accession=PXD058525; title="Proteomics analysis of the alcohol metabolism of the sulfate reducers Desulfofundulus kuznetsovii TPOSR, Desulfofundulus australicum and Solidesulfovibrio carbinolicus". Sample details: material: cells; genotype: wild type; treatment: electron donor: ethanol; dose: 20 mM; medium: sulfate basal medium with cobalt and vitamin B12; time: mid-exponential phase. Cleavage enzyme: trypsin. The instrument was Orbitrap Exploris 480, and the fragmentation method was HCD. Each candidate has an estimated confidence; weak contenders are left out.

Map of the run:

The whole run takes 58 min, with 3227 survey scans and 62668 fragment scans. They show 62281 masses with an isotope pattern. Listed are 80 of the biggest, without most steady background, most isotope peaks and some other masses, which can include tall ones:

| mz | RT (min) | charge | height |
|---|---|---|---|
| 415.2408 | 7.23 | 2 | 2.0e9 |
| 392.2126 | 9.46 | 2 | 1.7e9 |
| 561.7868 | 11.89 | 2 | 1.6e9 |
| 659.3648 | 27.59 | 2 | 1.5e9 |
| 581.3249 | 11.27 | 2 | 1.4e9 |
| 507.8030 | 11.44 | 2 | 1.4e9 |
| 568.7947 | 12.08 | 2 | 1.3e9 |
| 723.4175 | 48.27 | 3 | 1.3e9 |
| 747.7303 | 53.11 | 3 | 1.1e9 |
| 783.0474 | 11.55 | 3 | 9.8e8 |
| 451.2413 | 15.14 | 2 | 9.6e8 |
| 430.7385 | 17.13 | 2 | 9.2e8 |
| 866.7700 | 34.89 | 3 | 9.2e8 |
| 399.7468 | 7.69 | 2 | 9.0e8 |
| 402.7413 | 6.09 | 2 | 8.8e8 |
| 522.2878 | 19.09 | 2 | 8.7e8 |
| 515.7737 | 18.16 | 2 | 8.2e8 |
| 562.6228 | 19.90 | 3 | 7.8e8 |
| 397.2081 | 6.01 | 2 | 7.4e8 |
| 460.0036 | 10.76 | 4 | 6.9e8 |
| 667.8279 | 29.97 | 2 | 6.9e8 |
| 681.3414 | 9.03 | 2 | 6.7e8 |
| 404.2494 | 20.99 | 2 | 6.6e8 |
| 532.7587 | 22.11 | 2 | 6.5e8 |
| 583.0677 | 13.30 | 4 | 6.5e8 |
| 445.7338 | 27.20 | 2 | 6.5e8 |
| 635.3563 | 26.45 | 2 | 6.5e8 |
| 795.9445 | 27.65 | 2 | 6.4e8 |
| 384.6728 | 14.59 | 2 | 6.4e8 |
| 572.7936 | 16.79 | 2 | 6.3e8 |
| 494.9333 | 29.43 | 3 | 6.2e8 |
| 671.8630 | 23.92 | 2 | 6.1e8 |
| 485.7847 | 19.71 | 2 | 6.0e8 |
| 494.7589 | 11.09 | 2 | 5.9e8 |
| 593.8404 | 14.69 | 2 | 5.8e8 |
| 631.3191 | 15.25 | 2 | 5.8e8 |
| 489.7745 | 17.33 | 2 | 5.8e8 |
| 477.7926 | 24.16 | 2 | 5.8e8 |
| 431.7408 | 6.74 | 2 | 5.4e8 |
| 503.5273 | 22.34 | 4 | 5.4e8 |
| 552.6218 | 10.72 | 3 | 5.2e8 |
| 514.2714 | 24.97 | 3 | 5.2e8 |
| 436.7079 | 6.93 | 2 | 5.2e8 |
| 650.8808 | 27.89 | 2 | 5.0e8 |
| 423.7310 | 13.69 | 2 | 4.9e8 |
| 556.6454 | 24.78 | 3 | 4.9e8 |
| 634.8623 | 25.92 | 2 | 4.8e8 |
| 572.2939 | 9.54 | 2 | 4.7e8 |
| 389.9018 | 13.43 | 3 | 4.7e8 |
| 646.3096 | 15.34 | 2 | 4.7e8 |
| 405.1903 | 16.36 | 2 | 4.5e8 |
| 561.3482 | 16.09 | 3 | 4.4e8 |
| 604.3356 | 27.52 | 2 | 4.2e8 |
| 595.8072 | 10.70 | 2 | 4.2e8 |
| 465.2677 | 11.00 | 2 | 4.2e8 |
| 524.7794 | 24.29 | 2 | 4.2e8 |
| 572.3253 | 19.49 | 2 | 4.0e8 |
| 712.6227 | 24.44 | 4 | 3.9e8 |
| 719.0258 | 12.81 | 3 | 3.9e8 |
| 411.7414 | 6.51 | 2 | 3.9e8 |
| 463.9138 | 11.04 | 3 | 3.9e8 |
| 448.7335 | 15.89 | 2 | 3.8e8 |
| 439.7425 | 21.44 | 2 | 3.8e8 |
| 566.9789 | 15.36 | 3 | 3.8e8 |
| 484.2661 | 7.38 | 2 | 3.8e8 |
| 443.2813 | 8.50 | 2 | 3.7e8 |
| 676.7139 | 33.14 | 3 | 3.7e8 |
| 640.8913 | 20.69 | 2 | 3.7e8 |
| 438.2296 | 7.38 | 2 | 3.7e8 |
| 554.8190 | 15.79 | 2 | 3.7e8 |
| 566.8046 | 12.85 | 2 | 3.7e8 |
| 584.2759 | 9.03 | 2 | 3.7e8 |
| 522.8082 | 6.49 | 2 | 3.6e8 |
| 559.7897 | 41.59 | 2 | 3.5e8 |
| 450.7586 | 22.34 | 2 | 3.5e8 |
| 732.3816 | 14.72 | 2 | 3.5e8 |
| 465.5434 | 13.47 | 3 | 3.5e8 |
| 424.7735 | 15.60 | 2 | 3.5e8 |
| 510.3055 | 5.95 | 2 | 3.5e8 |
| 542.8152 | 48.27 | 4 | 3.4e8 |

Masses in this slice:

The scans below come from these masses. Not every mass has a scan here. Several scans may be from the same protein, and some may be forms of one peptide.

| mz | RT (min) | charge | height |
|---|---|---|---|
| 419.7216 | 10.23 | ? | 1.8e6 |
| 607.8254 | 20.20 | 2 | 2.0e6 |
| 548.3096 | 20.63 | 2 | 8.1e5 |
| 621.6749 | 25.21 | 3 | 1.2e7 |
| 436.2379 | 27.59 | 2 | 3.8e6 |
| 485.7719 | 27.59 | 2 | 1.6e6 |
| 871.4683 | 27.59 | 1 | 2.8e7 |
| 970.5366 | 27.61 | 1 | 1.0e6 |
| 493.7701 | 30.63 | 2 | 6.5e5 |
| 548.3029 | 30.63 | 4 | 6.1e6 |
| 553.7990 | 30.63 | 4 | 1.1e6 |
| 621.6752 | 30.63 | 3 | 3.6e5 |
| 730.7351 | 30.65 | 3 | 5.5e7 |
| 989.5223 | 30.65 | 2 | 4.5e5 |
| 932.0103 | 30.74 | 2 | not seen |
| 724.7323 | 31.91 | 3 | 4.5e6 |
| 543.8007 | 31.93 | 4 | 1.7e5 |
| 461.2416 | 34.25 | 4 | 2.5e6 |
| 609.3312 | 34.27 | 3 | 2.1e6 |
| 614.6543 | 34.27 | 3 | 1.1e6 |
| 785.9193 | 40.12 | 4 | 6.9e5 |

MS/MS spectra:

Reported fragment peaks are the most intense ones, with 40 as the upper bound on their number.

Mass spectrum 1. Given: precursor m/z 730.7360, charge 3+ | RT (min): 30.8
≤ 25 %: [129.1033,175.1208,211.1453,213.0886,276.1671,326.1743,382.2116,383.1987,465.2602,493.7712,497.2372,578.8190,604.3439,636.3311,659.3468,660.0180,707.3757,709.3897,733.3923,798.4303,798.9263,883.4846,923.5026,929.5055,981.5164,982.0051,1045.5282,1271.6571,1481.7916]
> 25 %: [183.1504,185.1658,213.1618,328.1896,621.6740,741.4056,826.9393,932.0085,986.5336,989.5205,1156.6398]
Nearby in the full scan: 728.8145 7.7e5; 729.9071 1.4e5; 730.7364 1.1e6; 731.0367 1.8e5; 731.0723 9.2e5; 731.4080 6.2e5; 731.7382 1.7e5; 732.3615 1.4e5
Match: VIDPLGNPIDGLGPVEAKETR
Probability correct: 0.99
Source protein: ATP synthase subunit alpha (atpA, A0A4P6HP40, Solidesulfovibrio carbinolicus)
Matched peaks: y14++ (741.4056), a2 (185.1658), y18++ (932.0085), y16++ (826.9393), y18+++ (621.6740), y9 (986.5336), y19++ (989.5205), b2 (213.1618), b3 (328.1896), y11 (1156.6398), internal-PL-CO (183.1504), y14 (1481.7916), y12 (1271.6571), y15++ 13C (798.9263), y9++ (493.7712), y2 (276.1671), y17++ (883.4846), y8 (929.5055), y11++ (578.8190), internal-IDP (326.1743), y15++ (798.4303), internal-PLGN (382.2116), y6 (733.3923), y5 (604.3439), y8++ (465.2602), internal-PL (211.1453), b7 (709.3897), y19+++ (660.0180), internal-DP (213.0886), y12++ (636.3311), y1 (175.1208), y18-NH3++ (923.5026)

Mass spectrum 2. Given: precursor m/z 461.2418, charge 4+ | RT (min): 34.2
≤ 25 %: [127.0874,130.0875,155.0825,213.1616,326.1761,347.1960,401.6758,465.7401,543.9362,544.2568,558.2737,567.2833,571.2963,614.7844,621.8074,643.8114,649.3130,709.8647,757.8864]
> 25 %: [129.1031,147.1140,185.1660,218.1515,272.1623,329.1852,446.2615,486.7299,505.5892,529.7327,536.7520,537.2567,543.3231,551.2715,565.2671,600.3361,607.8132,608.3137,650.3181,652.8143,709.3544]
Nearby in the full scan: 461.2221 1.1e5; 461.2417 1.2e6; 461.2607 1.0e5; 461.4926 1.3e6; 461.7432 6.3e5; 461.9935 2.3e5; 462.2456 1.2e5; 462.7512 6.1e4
Against scan 1, the neutral mass is about 348.25 Da lighter. Recurring here: that scan's b2. Moved by the same mass, divided by the ion's charge: that scan's y14++ to 567.2833 (y11++ here), y16++ to 652.8143 (y13++ here), y17++ to 709.3544 (y14++ here), y18++ to 757.8864 (y15++ here).
Match: VIDPLGNPIDGLGPVEAK with a calcium ion in place of two protons (+37.947 Da) (unlocalised)
Probability correct: 0.90
Source protein: ATP synthase subunit alpha (atpA, A0A4P6HP40, Solidesulfovibrio carbinolicus)
Matched peaks: a2 (185.1660), y5++ (272.1623), y2 (218.1515), y4 (446.2615), y5 (543.3231), y3-H2O (329.1852), y1-H2O (129.1031), y6 (600.3361), y13++ (652.8143), y1 (147.1140), y14++ (709.3544), y3 (347.1960), y13-H2O++ (643.8114), y1-NH3 (130.0875), y15++ (757.8864), internal-IDP (326.1761), b2 (213.1616), y11-H2O++ (558.2737), internal-GP-CO (127.0874), internal-GP (155.0825), y11++ (567.2833)

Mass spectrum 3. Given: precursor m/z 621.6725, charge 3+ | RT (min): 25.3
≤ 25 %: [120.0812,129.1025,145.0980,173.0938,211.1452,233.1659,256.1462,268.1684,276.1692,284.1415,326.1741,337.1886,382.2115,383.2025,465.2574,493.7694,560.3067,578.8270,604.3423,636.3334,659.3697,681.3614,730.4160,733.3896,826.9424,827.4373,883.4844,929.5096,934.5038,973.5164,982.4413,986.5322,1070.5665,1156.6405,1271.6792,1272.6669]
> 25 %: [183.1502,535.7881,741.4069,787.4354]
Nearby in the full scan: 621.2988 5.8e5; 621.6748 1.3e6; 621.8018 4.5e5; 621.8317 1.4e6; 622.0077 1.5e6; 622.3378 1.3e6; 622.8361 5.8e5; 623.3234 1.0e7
Relative to scan 1, the neutral mass is about 327.19 Da lighter. Recurring here: that scan's y9++, y11, y11++, y12, y12++, y14++, y16++ and y17++.
Match: PLGNPIDGLGPVEAKETR
Probability correct: 0.99
Source protein: ATP synthase subunit alpha (atpA, A0A4P6HP40, Solidesulfovibrio carbinolicus)
Matched peaks: y14++ (741.4069), a2 (183.1502), y9 (986.5322), b4 (382.2115), y9++ (493.7694), y6 (733.3896), y16++ 13C (827.4373), y8 (929.5096), b2 (211.1452), y8++ (465.2574), y5 (604.3423), y2 (276.1692), y12 (1271.6792), y16++ (826.9424), y12++ (636.3334), y11 (1156.6405), internal-PID (326.1741), b3 (268.1684), b10 (934.5038), y17++ (883.4844), y11++ (578.8270)

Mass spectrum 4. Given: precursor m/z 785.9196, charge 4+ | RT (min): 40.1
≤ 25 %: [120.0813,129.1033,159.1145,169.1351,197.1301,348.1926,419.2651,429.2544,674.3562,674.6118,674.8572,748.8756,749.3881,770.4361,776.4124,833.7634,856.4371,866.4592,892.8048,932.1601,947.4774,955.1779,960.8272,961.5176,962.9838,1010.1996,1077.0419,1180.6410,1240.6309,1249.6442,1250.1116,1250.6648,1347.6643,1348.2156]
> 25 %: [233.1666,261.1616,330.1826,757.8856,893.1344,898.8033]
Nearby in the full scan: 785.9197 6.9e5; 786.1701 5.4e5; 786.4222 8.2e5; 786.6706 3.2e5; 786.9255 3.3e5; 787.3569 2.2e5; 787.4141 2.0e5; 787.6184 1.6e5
Match: IFSVPVGDAVTGRVIDPLGNPIDGLGPVEAK with a calcium ion in place of two protons (+37.947 Da); the site is not settled
Probability correct: 0.40
Lower-ranked matches: something unlisted, 0.60
Source protein: ATP synthase subunit alpha (atpA, A0A4P6HP40, Solidesulfovibrio carbinolicus), if the peptide is right
Matched peaks: y27+++ (898.8033), y15++ (757.8856), b3-H2O (330.1826), a2 (233.1666), b2 (261.1616), immonium F (120.0813), b3 (348.1926), y29+++ (960.8272), internal-VP-CO (169.1351), b4-H2O (429.2544), y25++ (1249.6442), y25-H2O++ (1240.6309), y8 (770.4361), b27++ (1348.2156), y1-H2O (129.1033), y15-H2O++ (748.8756), y26+++ (866.4592), internal-VP (197.1301)

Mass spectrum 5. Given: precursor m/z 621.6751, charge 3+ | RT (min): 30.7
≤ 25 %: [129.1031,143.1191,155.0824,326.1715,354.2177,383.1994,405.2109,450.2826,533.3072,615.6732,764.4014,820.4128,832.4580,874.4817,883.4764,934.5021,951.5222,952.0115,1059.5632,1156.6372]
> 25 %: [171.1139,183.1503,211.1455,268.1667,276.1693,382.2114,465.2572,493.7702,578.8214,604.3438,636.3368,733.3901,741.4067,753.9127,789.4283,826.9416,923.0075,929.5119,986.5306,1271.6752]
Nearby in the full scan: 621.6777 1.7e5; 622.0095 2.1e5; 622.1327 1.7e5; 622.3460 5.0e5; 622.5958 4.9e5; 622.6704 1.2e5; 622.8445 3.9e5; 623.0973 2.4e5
Same precursor as scan 3, but 5 min later. Recurring here: scan 3's y9++, y11, y11++, y12, y12++, y14++, y16++ and y17++.
Match: PLGNPIDGLGPVEAKETR
Probability correct: 0.99
Source protein: ATP synthase subunit alpha (atpA, A0A4P6HP40, Solidesulfovibrio carbinolicus)
Matched peaks: y14++ (741.4067), a2 (183.1503), y9 (986.5306), b4 (382.2114), y6 (733.3901), y9++ (493.7702), y8 (929.5119), y15-H2O++ (789.4283), b2 (211.1455), y8++ (465.2572), y5 (604.3438), y16++ (826.9416), y12 (1271.6752), y12++ (636.3368), internal-LG (171.1139), y2 (276.1693), y11++ (578.8214), b3 (268.1667), y17-H2O++ (874.4817), b10 (934.5021), b8 (764.4014), y7 (832.4580), internal-LG-CO (143.1191), internal-PID (326.1715), a4 (354.2177), y11 (1156.6372), precursor-H2O+++ (615.6732), y17++ (883.4764), y4 (533.3072), internal-GP (155.0824), y3 (405.2109)

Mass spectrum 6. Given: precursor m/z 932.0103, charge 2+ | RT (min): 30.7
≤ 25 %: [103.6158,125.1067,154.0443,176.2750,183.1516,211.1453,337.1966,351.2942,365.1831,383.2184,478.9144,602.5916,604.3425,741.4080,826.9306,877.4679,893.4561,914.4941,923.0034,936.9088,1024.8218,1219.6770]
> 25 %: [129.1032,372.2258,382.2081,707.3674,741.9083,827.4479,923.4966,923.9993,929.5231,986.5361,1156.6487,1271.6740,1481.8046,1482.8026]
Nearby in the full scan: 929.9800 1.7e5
Same neutral mass as scan 5, at another charge and at about the same time. Recurring here: that scan's b4, y5, y8, y9, y11, y12, y14++ and y16++.
Match: PLGNPIDGLGPVEAKETR
Probability correct: 0.90
Source protein: ATP synthase subunit alpha (atpA, A0A4P6HP40, Solidesulfovibrio carbinolicus)
Matched peaks: b4 (382.2081), y11 (1156.6487), y14 13C (1482.8026), y9 (986.5361), precursor-NH3++ 13C (923.9993), precursor-NH3++ (923.4966), b7 (707.3674), y14 (1481.8046), y12 (1271.6740), y8 (929.5231), y14++ 13C (741.9083), a2 (183.1516), y14++ (741.4080), y16++ (826.9306), b4-NH3 (365.1831), precursor-H2O++ (923.0034), b9 (877.4679), b2 (211.1453), y5 (604.3425)

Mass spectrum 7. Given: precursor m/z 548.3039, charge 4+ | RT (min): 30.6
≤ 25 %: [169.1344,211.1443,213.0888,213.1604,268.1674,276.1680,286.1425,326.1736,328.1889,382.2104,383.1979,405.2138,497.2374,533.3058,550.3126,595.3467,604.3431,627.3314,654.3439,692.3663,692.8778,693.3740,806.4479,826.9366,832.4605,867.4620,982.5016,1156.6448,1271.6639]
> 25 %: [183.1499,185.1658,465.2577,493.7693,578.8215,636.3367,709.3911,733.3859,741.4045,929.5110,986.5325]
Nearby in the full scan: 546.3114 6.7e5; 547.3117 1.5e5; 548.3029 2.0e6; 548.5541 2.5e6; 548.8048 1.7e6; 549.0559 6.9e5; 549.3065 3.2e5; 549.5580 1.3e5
Same neutral mass as scan 1, at another charge and at about the same time. Shared peaks include scan 1's y9, y9++, y11, y11++, y12, y12++, y14++ and y16++.
Match: VIDPLGNPIDGLGPVEAKETR
Probability correct: 0.99
Source protein: ATP synthase subunit alpha (atpA, A0A4P6HP40, Solidesulfovibrio carbinolicus)
Matched peaks: y12++ (636.3367), y9++ (493.7693), b7 (709.3911), a2 (185.1658), y9 (986.5325), y8++ (465.2577), y11++ (578.8215), internal-PL-CO (183.1499), y14++ (741.4045), y8 (929.5110), y6 (733.3859), y5 (604.3431), b2 (213.1604), y2 (276.1680), internal-IDP (326.1736), internal-PLGN (382.2104), y12-H2O++ (627.3314), y10++ (550.3126), y13++ 13C (693.3740), internal-PL (211.1443), b3 (328.1889), y7 (832.4605), y4 (533.3058), y16++ (826.9366), y13++ (692.8778), b7-NH3 (692.3663), internal-IDG (286.1425), b8 (806.4479), b6 (595.3467), y12 (1271.6639), y3 (405.2138), internal-PLG (268.1674), y11 (1156.6448), internal-DP (213.0888), internal-PVEAKE (654.3439)

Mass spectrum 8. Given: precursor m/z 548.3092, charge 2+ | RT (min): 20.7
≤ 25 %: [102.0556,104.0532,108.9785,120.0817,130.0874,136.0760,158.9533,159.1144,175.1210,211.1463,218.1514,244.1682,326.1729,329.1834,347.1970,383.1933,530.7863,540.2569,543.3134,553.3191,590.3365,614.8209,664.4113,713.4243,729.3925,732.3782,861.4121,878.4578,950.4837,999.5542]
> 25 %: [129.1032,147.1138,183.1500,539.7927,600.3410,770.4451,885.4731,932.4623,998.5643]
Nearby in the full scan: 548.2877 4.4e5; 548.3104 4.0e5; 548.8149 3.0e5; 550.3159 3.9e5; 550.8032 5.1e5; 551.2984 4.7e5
Against scan 2, the neutral mass is about 746.33 Da lighter. Recurring here: that scan's y1, y2, y3, y5 and y6.
Match: PIDGLGPVEAK
Probability correct: 0.99
Source protein: ATP synthase subunit alpha (atpA, A0A4P6HP40, Solidesulfovibrio carbinolicus)
Matched peaks: y9 (885.4731), precursor-NH3++ (539.7927), a2 (183.1500), y1 (147.1138), y1-H2O (129.1032), y6 (600.3410), y8 (770.4451), y10 (998.5643), y2 (218.1514), b2 (211.1463), b3 (326.1729), y1-NH3 (130.0874), b4 (383.1933), y5 (543.3134), immonium E (102.0556), b9 (878.4578), y7 (713.4243), y3-H2O (329.1834), y3 (347.1970)

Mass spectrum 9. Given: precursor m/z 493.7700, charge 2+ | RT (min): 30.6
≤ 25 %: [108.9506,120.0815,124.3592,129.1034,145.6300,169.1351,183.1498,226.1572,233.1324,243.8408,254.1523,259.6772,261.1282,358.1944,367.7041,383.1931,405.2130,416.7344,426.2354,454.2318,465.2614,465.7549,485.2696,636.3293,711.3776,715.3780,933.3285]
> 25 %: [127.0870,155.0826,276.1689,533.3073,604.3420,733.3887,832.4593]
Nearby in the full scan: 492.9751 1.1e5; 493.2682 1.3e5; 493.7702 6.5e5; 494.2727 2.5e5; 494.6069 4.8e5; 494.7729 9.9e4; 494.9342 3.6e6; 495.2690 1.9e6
Relative to scan 3, this peptide measures about 876.47 Da lighter. The peaks in common include scan 3's y2, y5, y6 and y8++.
Match: GPVEAKETR
Probability correct: 0.99
Source protein: ATP synthase subunit alpha (atpA, A0A4P6HP40, Solidesulfovibrio carbinolicus)
Matched peaks: y6 (733.3887), b2 (155.0826), y7 (832.4593), y5 (604.3420), a2 (127.0870), y2 (276.1689), y4 (533.3073), y8++ (465.2614), y3 (405.2130), b3 (254.1523), a3 (226.1572), b4 (383.1931), y6-H2O (715.3780), b7 (711.3776), y6-H2O++ (358.1944), b5 (454.2318), a5 (426.2354), y7++ (416.7344)

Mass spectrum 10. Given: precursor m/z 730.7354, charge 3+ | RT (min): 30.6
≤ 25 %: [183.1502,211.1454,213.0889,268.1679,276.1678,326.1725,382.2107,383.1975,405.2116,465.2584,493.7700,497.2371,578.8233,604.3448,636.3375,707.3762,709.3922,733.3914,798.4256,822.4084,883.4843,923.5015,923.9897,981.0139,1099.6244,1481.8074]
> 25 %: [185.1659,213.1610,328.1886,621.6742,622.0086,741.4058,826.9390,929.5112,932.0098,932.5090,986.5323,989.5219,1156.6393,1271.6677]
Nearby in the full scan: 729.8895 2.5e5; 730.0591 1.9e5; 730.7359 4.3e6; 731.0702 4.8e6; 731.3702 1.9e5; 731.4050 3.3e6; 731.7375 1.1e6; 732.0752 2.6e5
Same precursor as scan 1 and at about the same time. Recurring here: scan 1's y14, y14++, y15++, y16++, y17++, y18++, y18+++ and y19++.
Match: VIDPLGNPIDGLGPVEAKETR
Probability correct: 0.99
Source protein: ATP synthase subunit alpha (atpA, A0A4P6HP40, Solidesulfovibrio carbinolicus)
Matched peaks: a2 (185.1659), y18++ 13C (932.5090), y14++ (741.4058), y18++ (932.0098), y18+++ 13C (622.0086), y9 (986.5323), y16++ (826.9390), y19++ (989.5219), y18+++ (621.6742), b2 (213.1610), y11 (1156.6393), b3 (328.1886), y8 (929.5112), y12 (1271.6677), internal-IDP (326.1725), y14 (1481.8074), internal-PL-CO (183.1502), internal-PLGN (382.2107), y9++ (493.7700), y15++ (798.4256), y2 (276.1678), y8++ (465.2584), y17++ (883.4843), y6 (733.3914), internal-DPLG (383.1975), y5 (604.3448), y12++ (636.3375), internal-PL (211.1454), b7 (709.3922), y11++ (578.8233), y19-NH3++ (981.0139), y18-NH3++ (923.5015), internal-DP (213.0889), y3 (405.2116), y10 (1099.6244), internal-PLG (268.1679)

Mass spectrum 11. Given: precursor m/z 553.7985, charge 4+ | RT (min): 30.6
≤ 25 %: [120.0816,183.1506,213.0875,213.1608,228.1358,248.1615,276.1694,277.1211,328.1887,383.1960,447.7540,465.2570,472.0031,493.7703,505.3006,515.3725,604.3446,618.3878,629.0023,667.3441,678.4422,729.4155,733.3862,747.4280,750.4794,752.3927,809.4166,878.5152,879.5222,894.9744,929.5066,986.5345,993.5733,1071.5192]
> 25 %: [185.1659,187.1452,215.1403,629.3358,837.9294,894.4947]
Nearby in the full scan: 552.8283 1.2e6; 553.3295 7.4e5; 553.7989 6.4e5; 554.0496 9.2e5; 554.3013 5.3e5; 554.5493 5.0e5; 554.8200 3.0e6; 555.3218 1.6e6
Compared with scan 7, the neutral mass is about 21.98 Da heavier. Recurring here: scan 7's b3, y2, y5, y6, y8, y8++, y9 and y9++. Shifted by that mass, divided by the ion's charge: that scan's y14++ to 752.3927, y16++ to 837.9294.
Match: VIDPLGNPIDGLGPVEAKETR, carrying a sodium ion in place of a proton (+21.982 Da) at an undetermined site
Probability correct: 0.90
Source protein: ATP synthase subunit alpha (atpA, A0A4P6HP40, Solidesulfovibrio carbinolicus)
Matched peaks: a2 (185.1659), y18+++ 13C (629.3358), y16++ (837.9294), y18+++ (629.0023), y14++ (752.3927), y19+++ (667.3441), y9++ (493.7703), b2 (213.1608), y6 (733.3862), y8++ (465.2570), y5 (604.3446), y2 (276.1694), y15++ (809.4166), y9 (986.5345), y8 (929.5066), internal-GLG (228.1358), b3 (328.1887), internal-DPLG (383.1960), y18++++ (472.0031)

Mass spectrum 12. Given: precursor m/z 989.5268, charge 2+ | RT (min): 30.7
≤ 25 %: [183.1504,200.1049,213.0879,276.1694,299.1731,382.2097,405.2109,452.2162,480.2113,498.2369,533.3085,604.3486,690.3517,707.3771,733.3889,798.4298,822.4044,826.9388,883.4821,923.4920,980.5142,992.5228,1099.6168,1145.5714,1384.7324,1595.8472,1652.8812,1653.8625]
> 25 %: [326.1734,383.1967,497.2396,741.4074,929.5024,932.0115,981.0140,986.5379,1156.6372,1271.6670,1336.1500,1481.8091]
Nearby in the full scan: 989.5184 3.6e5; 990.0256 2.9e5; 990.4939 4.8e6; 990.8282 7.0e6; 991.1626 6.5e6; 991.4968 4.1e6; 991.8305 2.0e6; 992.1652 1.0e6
Against scan 6, the neutral mass is about 115.03 Da heavier. The peaks in common include that scan's y5, y8, y9, y11, y12, y14, y14++ and y16++. Moved by the same mass: scan 6's b2 to 326.1734 (b3 here), b4 to 497.2396 (b5 here), b7 to 822.4044 (b8 here), b9 to 992.5228 (b10 here).
Match: DPLGNPIDGLGPVEAKETR
Probability correct: 0.99
Source protein: ATP synthase subunit alpha (atpA, A0A4P6HP40, Solidesulfovibrio carbinolicus)
Matched peaks: y14 (1481.8091), y11 (1156.6372), y18++ (932.0115), y14++ (741.4074), y9 (986.5379), b5 (497.2396), y12 (1271.6670), precursor-NH3++ (981.0140), y8 (929.5024), b3 (326.1734), b4 (383.1967), b7 (707.3771), b8 (822.4044), y16++ (826.9388), y16 (1652.8812), y2 (276.1694), y15++ (798.4298), y5 (604.3486), precursor-H2O++ (980.5142), y10 (1099.6168), b5-NH3 (480.2113), b2 (213.0879), internal-PLGN (382.2097), y3 (405.2109), b10 (992.5228), y6 (733.3889), y18-NH3++ (923.4920), y4 (533.3085), b7-NH3 (690.3517), y17++ (883.4821), y15 (1595.8472)

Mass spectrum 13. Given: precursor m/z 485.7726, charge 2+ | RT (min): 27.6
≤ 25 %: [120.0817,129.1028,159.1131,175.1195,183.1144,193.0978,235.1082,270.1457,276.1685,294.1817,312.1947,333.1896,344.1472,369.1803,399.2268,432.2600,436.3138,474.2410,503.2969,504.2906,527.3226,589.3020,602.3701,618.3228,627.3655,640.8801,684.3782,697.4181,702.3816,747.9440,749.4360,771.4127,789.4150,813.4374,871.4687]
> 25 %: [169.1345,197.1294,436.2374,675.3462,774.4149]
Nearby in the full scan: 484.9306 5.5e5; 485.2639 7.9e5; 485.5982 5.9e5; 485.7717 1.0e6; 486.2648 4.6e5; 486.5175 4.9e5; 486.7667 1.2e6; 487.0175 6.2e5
Match: VPVGDAVTGR
Probability correct: 0.99
Source protein: ATP synthase subunit alpha (atpA, A0A4P6HP40, Solidesulfovibrio carbinolicus)
Matched peaks: y7 (675.3462), y9++ (436.2374), y8 (774.4149), a2 (169.1345), b2 (197.1294), y9 (871.4687), y5 (503.2969), y6 (618.3228), y4 (432.2600), y3 (333.1896), internal-PVGD (369.1803), y1 (175.1195)

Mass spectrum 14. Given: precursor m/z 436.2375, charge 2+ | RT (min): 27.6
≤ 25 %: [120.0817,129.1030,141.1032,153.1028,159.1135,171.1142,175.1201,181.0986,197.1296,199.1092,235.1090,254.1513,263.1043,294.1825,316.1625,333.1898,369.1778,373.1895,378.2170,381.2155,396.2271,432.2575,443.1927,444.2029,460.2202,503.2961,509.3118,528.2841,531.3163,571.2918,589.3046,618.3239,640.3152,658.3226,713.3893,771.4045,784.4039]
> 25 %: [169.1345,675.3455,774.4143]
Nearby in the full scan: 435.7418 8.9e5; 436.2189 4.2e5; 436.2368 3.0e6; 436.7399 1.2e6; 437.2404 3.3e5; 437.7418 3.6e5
Against scan 13, the neutral mass is about 99.07 Da lighter. The two peak together, so the shorter may have broken off the longer in the ion source. The peaks in common include that scan's y1, y3, y4, y5, y6, y7 and y8.
Match: PVGDAVTGR
Probability correct: 0.99
Source protein: ATP synthase subunit alpha (atpA, A0A4P6HP40, Solidesulfovibrio carbinolicus)
Matched peaks: y7 (675.3455), a2 (169.1345), y8 (774.4143), y5 (503.2961), b2 (197.1296), y6 (618.3239), y4 (432.2575), y3 (333.1898), b4 (369.1778), b3 (254.1513), y1 (175.1201), y3-NH3 (316.1625), internal-AV (171.1142), y7-NH3 (658.3226)

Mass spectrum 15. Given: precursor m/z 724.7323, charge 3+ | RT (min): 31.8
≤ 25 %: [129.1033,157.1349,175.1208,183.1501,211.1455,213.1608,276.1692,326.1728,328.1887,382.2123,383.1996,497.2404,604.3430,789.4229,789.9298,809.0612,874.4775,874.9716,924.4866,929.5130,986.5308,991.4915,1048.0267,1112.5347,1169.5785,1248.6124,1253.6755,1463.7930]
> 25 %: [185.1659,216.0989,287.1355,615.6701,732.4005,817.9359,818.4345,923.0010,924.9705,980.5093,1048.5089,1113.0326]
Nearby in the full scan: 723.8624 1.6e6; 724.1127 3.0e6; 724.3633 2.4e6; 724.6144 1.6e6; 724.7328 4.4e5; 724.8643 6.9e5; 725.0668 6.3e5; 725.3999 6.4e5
Compared with scan 10, this peptide measures about 18.01 Da lighter. Recurring here: that scan's b2, b3, y2, y5, y8 and y9. Shifted by that mass, divided by the ion's charge: that scan's y14 to 1463.7930, y14++ to 732.4005, y15++ to 789.4229, y16++ to 817.9359, y17++ to 874.4775.
Match: VIDPLGNPID(-18.01)GLGPVEAKETR
Probability correct: 0.85
Lower-ranked matches: something unlisted, 0.15
Source protein: ATP synthase subunit alpha (atpA, A0A4P6HP40, Solidesulfovibrio carbinolicus)
Matched peaks: y14++ (732.4005), a2 (185.1659), y18++ (923.0010), y16++ 13C (818.4345), y16++ (817.9359), y18+++ (615.6701), y19++ (980.5093), y9 (986.5308), y15++ 13C (789.9298), y14 (1463.7930), b2 (213.1608), internal-PL-CO (183.1501), internal-PLGN (382.2123), y15++ (789.4229), y8 (929.5130), y17++ 13C (874.9716), internal-PL (211.1455), b3 (328.1887), y5 (604.3430), y1 (175.1208), y2 (276.1692), y17++ (874.4775), internal-IDP (326.1728)

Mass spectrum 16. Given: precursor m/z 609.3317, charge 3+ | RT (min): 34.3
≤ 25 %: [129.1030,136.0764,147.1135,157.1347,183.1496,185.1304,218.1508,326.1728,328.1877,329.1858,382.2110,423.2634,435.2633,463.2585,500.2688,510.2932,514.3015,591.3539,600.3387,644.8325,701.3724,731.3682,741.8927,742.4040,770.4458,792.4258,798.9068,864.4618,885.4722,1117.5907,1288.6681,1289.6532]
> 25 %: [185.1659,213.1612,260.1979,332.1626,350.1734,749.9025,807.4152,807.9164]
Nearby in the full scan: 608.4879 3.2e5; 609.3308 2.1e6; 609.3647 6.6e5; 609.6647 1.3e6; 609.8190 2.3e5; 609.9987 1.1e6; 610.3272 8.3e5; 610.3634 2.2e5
Against scan 11, this peptide measures about 386.19 Da lighter. The peaks in common include that scan's b2 and b3. Moved by the same mass, divided by the ion's charge: scan 11's y5 to 218.1508 (y2 here), y9 to 600.3387 (y6 here), y16++ to 644.8325 (y13++ here), y18+++ to 500.2688 (y15+++ here).
Match: VIDPLGNPIDGLGPVEAK with a sodium ion in place of a proton (+21.982 Da) (unlocalised)
Probability correct: 0.90
Source protein: ATP synthase subunit alpha (atpA, A0A4P6HP40, Solidesulfovibrio carbinolicus)
Matched peaks: a2 (185.1659), y15++ (749.9025), y16++ 13C (807.9164), y16++ (807.4152), b2 (213.1612), y2 (218.1508), y1 (147.1135), y11 (1117.5907), y6 (600.3387), b3 (328.1877), y8 (770.4458), y1-H2O (129.1030), y15+++ (500.2688), y13 (1288.6681), y14++ (701.3724), y13++ (644.8325), internal-IDP (326.1728), y3-H2O (329.1858), y16-NH3++ (798.9068), internal-PLGN (382.2110)

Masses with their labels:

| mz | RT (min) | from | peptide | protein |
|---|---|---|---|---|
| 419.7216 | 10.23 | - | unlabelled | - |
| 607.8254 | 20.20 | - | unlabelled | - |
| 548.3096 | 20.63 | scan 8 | PIDGLGPVEAK | atpA |
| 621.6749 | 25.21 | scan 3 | PLGNPIDGLGPVEAKETR | atpA |
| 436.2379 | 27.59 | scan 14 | PVGDAVTGR | atpA |
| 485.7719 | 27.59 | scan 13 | VPVGDAVTGR | atpA |
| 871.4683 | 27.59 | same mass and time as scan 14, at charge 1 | PVGDAVTGR | atpA |
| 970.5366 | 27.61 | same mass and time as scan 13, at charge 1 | VPVGDAVTGR | atpA |
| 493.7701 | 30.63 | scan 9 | GPVEAKETR | atpA |
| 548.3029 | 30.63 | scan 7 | VIDPLGNPIDGLGPVEAKETR | atpA |
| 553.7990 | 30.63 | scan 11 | VIDPLGNPIDGLGPVEAKETR with a sodium ion in place of a proton (+21.982 Da); the site is not settled | atpA |
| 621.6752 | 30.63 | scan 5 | PLGNPIDGLGPVEAKETR | atpA |
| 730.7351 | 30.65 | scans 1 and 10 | VIDPLGNPIDGLGPVEAKETR | atpA |
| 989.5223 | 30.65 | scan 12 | DPLGNPIDGLGPVEAKETR | atpA |
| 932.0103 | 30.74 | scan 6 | PLGNPIDGLGPVEAKETR | atpA |
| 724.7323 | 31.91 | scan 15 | VIDPLGNPID(-18.01)GLGPVEAKETR | atpA |
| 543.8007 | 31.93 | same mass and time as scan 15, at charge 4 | VIDPLGNPID(-18.01)GLGPVEAKETR | atpA |
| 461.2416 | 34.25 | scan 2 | VIDPLGNPIDGLGPVEAK with a calcium ion in place of two protons (+37.947 Da); the site is not settled | atpA |
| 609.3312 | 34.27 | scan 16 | VIDPLGNPIDGLGPVEAK, carrying a sodium ion in place of a proton (+21.982 Da) at an undetermined site | atpA |
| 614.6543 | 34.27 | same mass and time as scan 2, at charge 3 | VIDPLGNPIDGLGPVEAK plus a calcium ion in place of two protons (+37.947 Da), site not determined | atpA |
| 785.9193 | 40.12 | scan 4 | IFSVPVGDAVTGRVIDPLGNPIDGLGPVEAK with a calcium ion in place of two protons (+37.947 Da) (unlocalised) (only a guess) | atpA, if the peptide is right |

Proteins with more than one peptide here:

- Scans 1, 2, 3, 5, 6, 7, 8, 9, 10, 11, 12, 13, 14, 15 and 16: 8 peptides of ATP synthase subunit alpha (atpA, A0A4P6HP40, Solidesulfovibrio carbinolicus). These scans cover residues 97-127 of its 502 residues. Scan 4 may belong here too.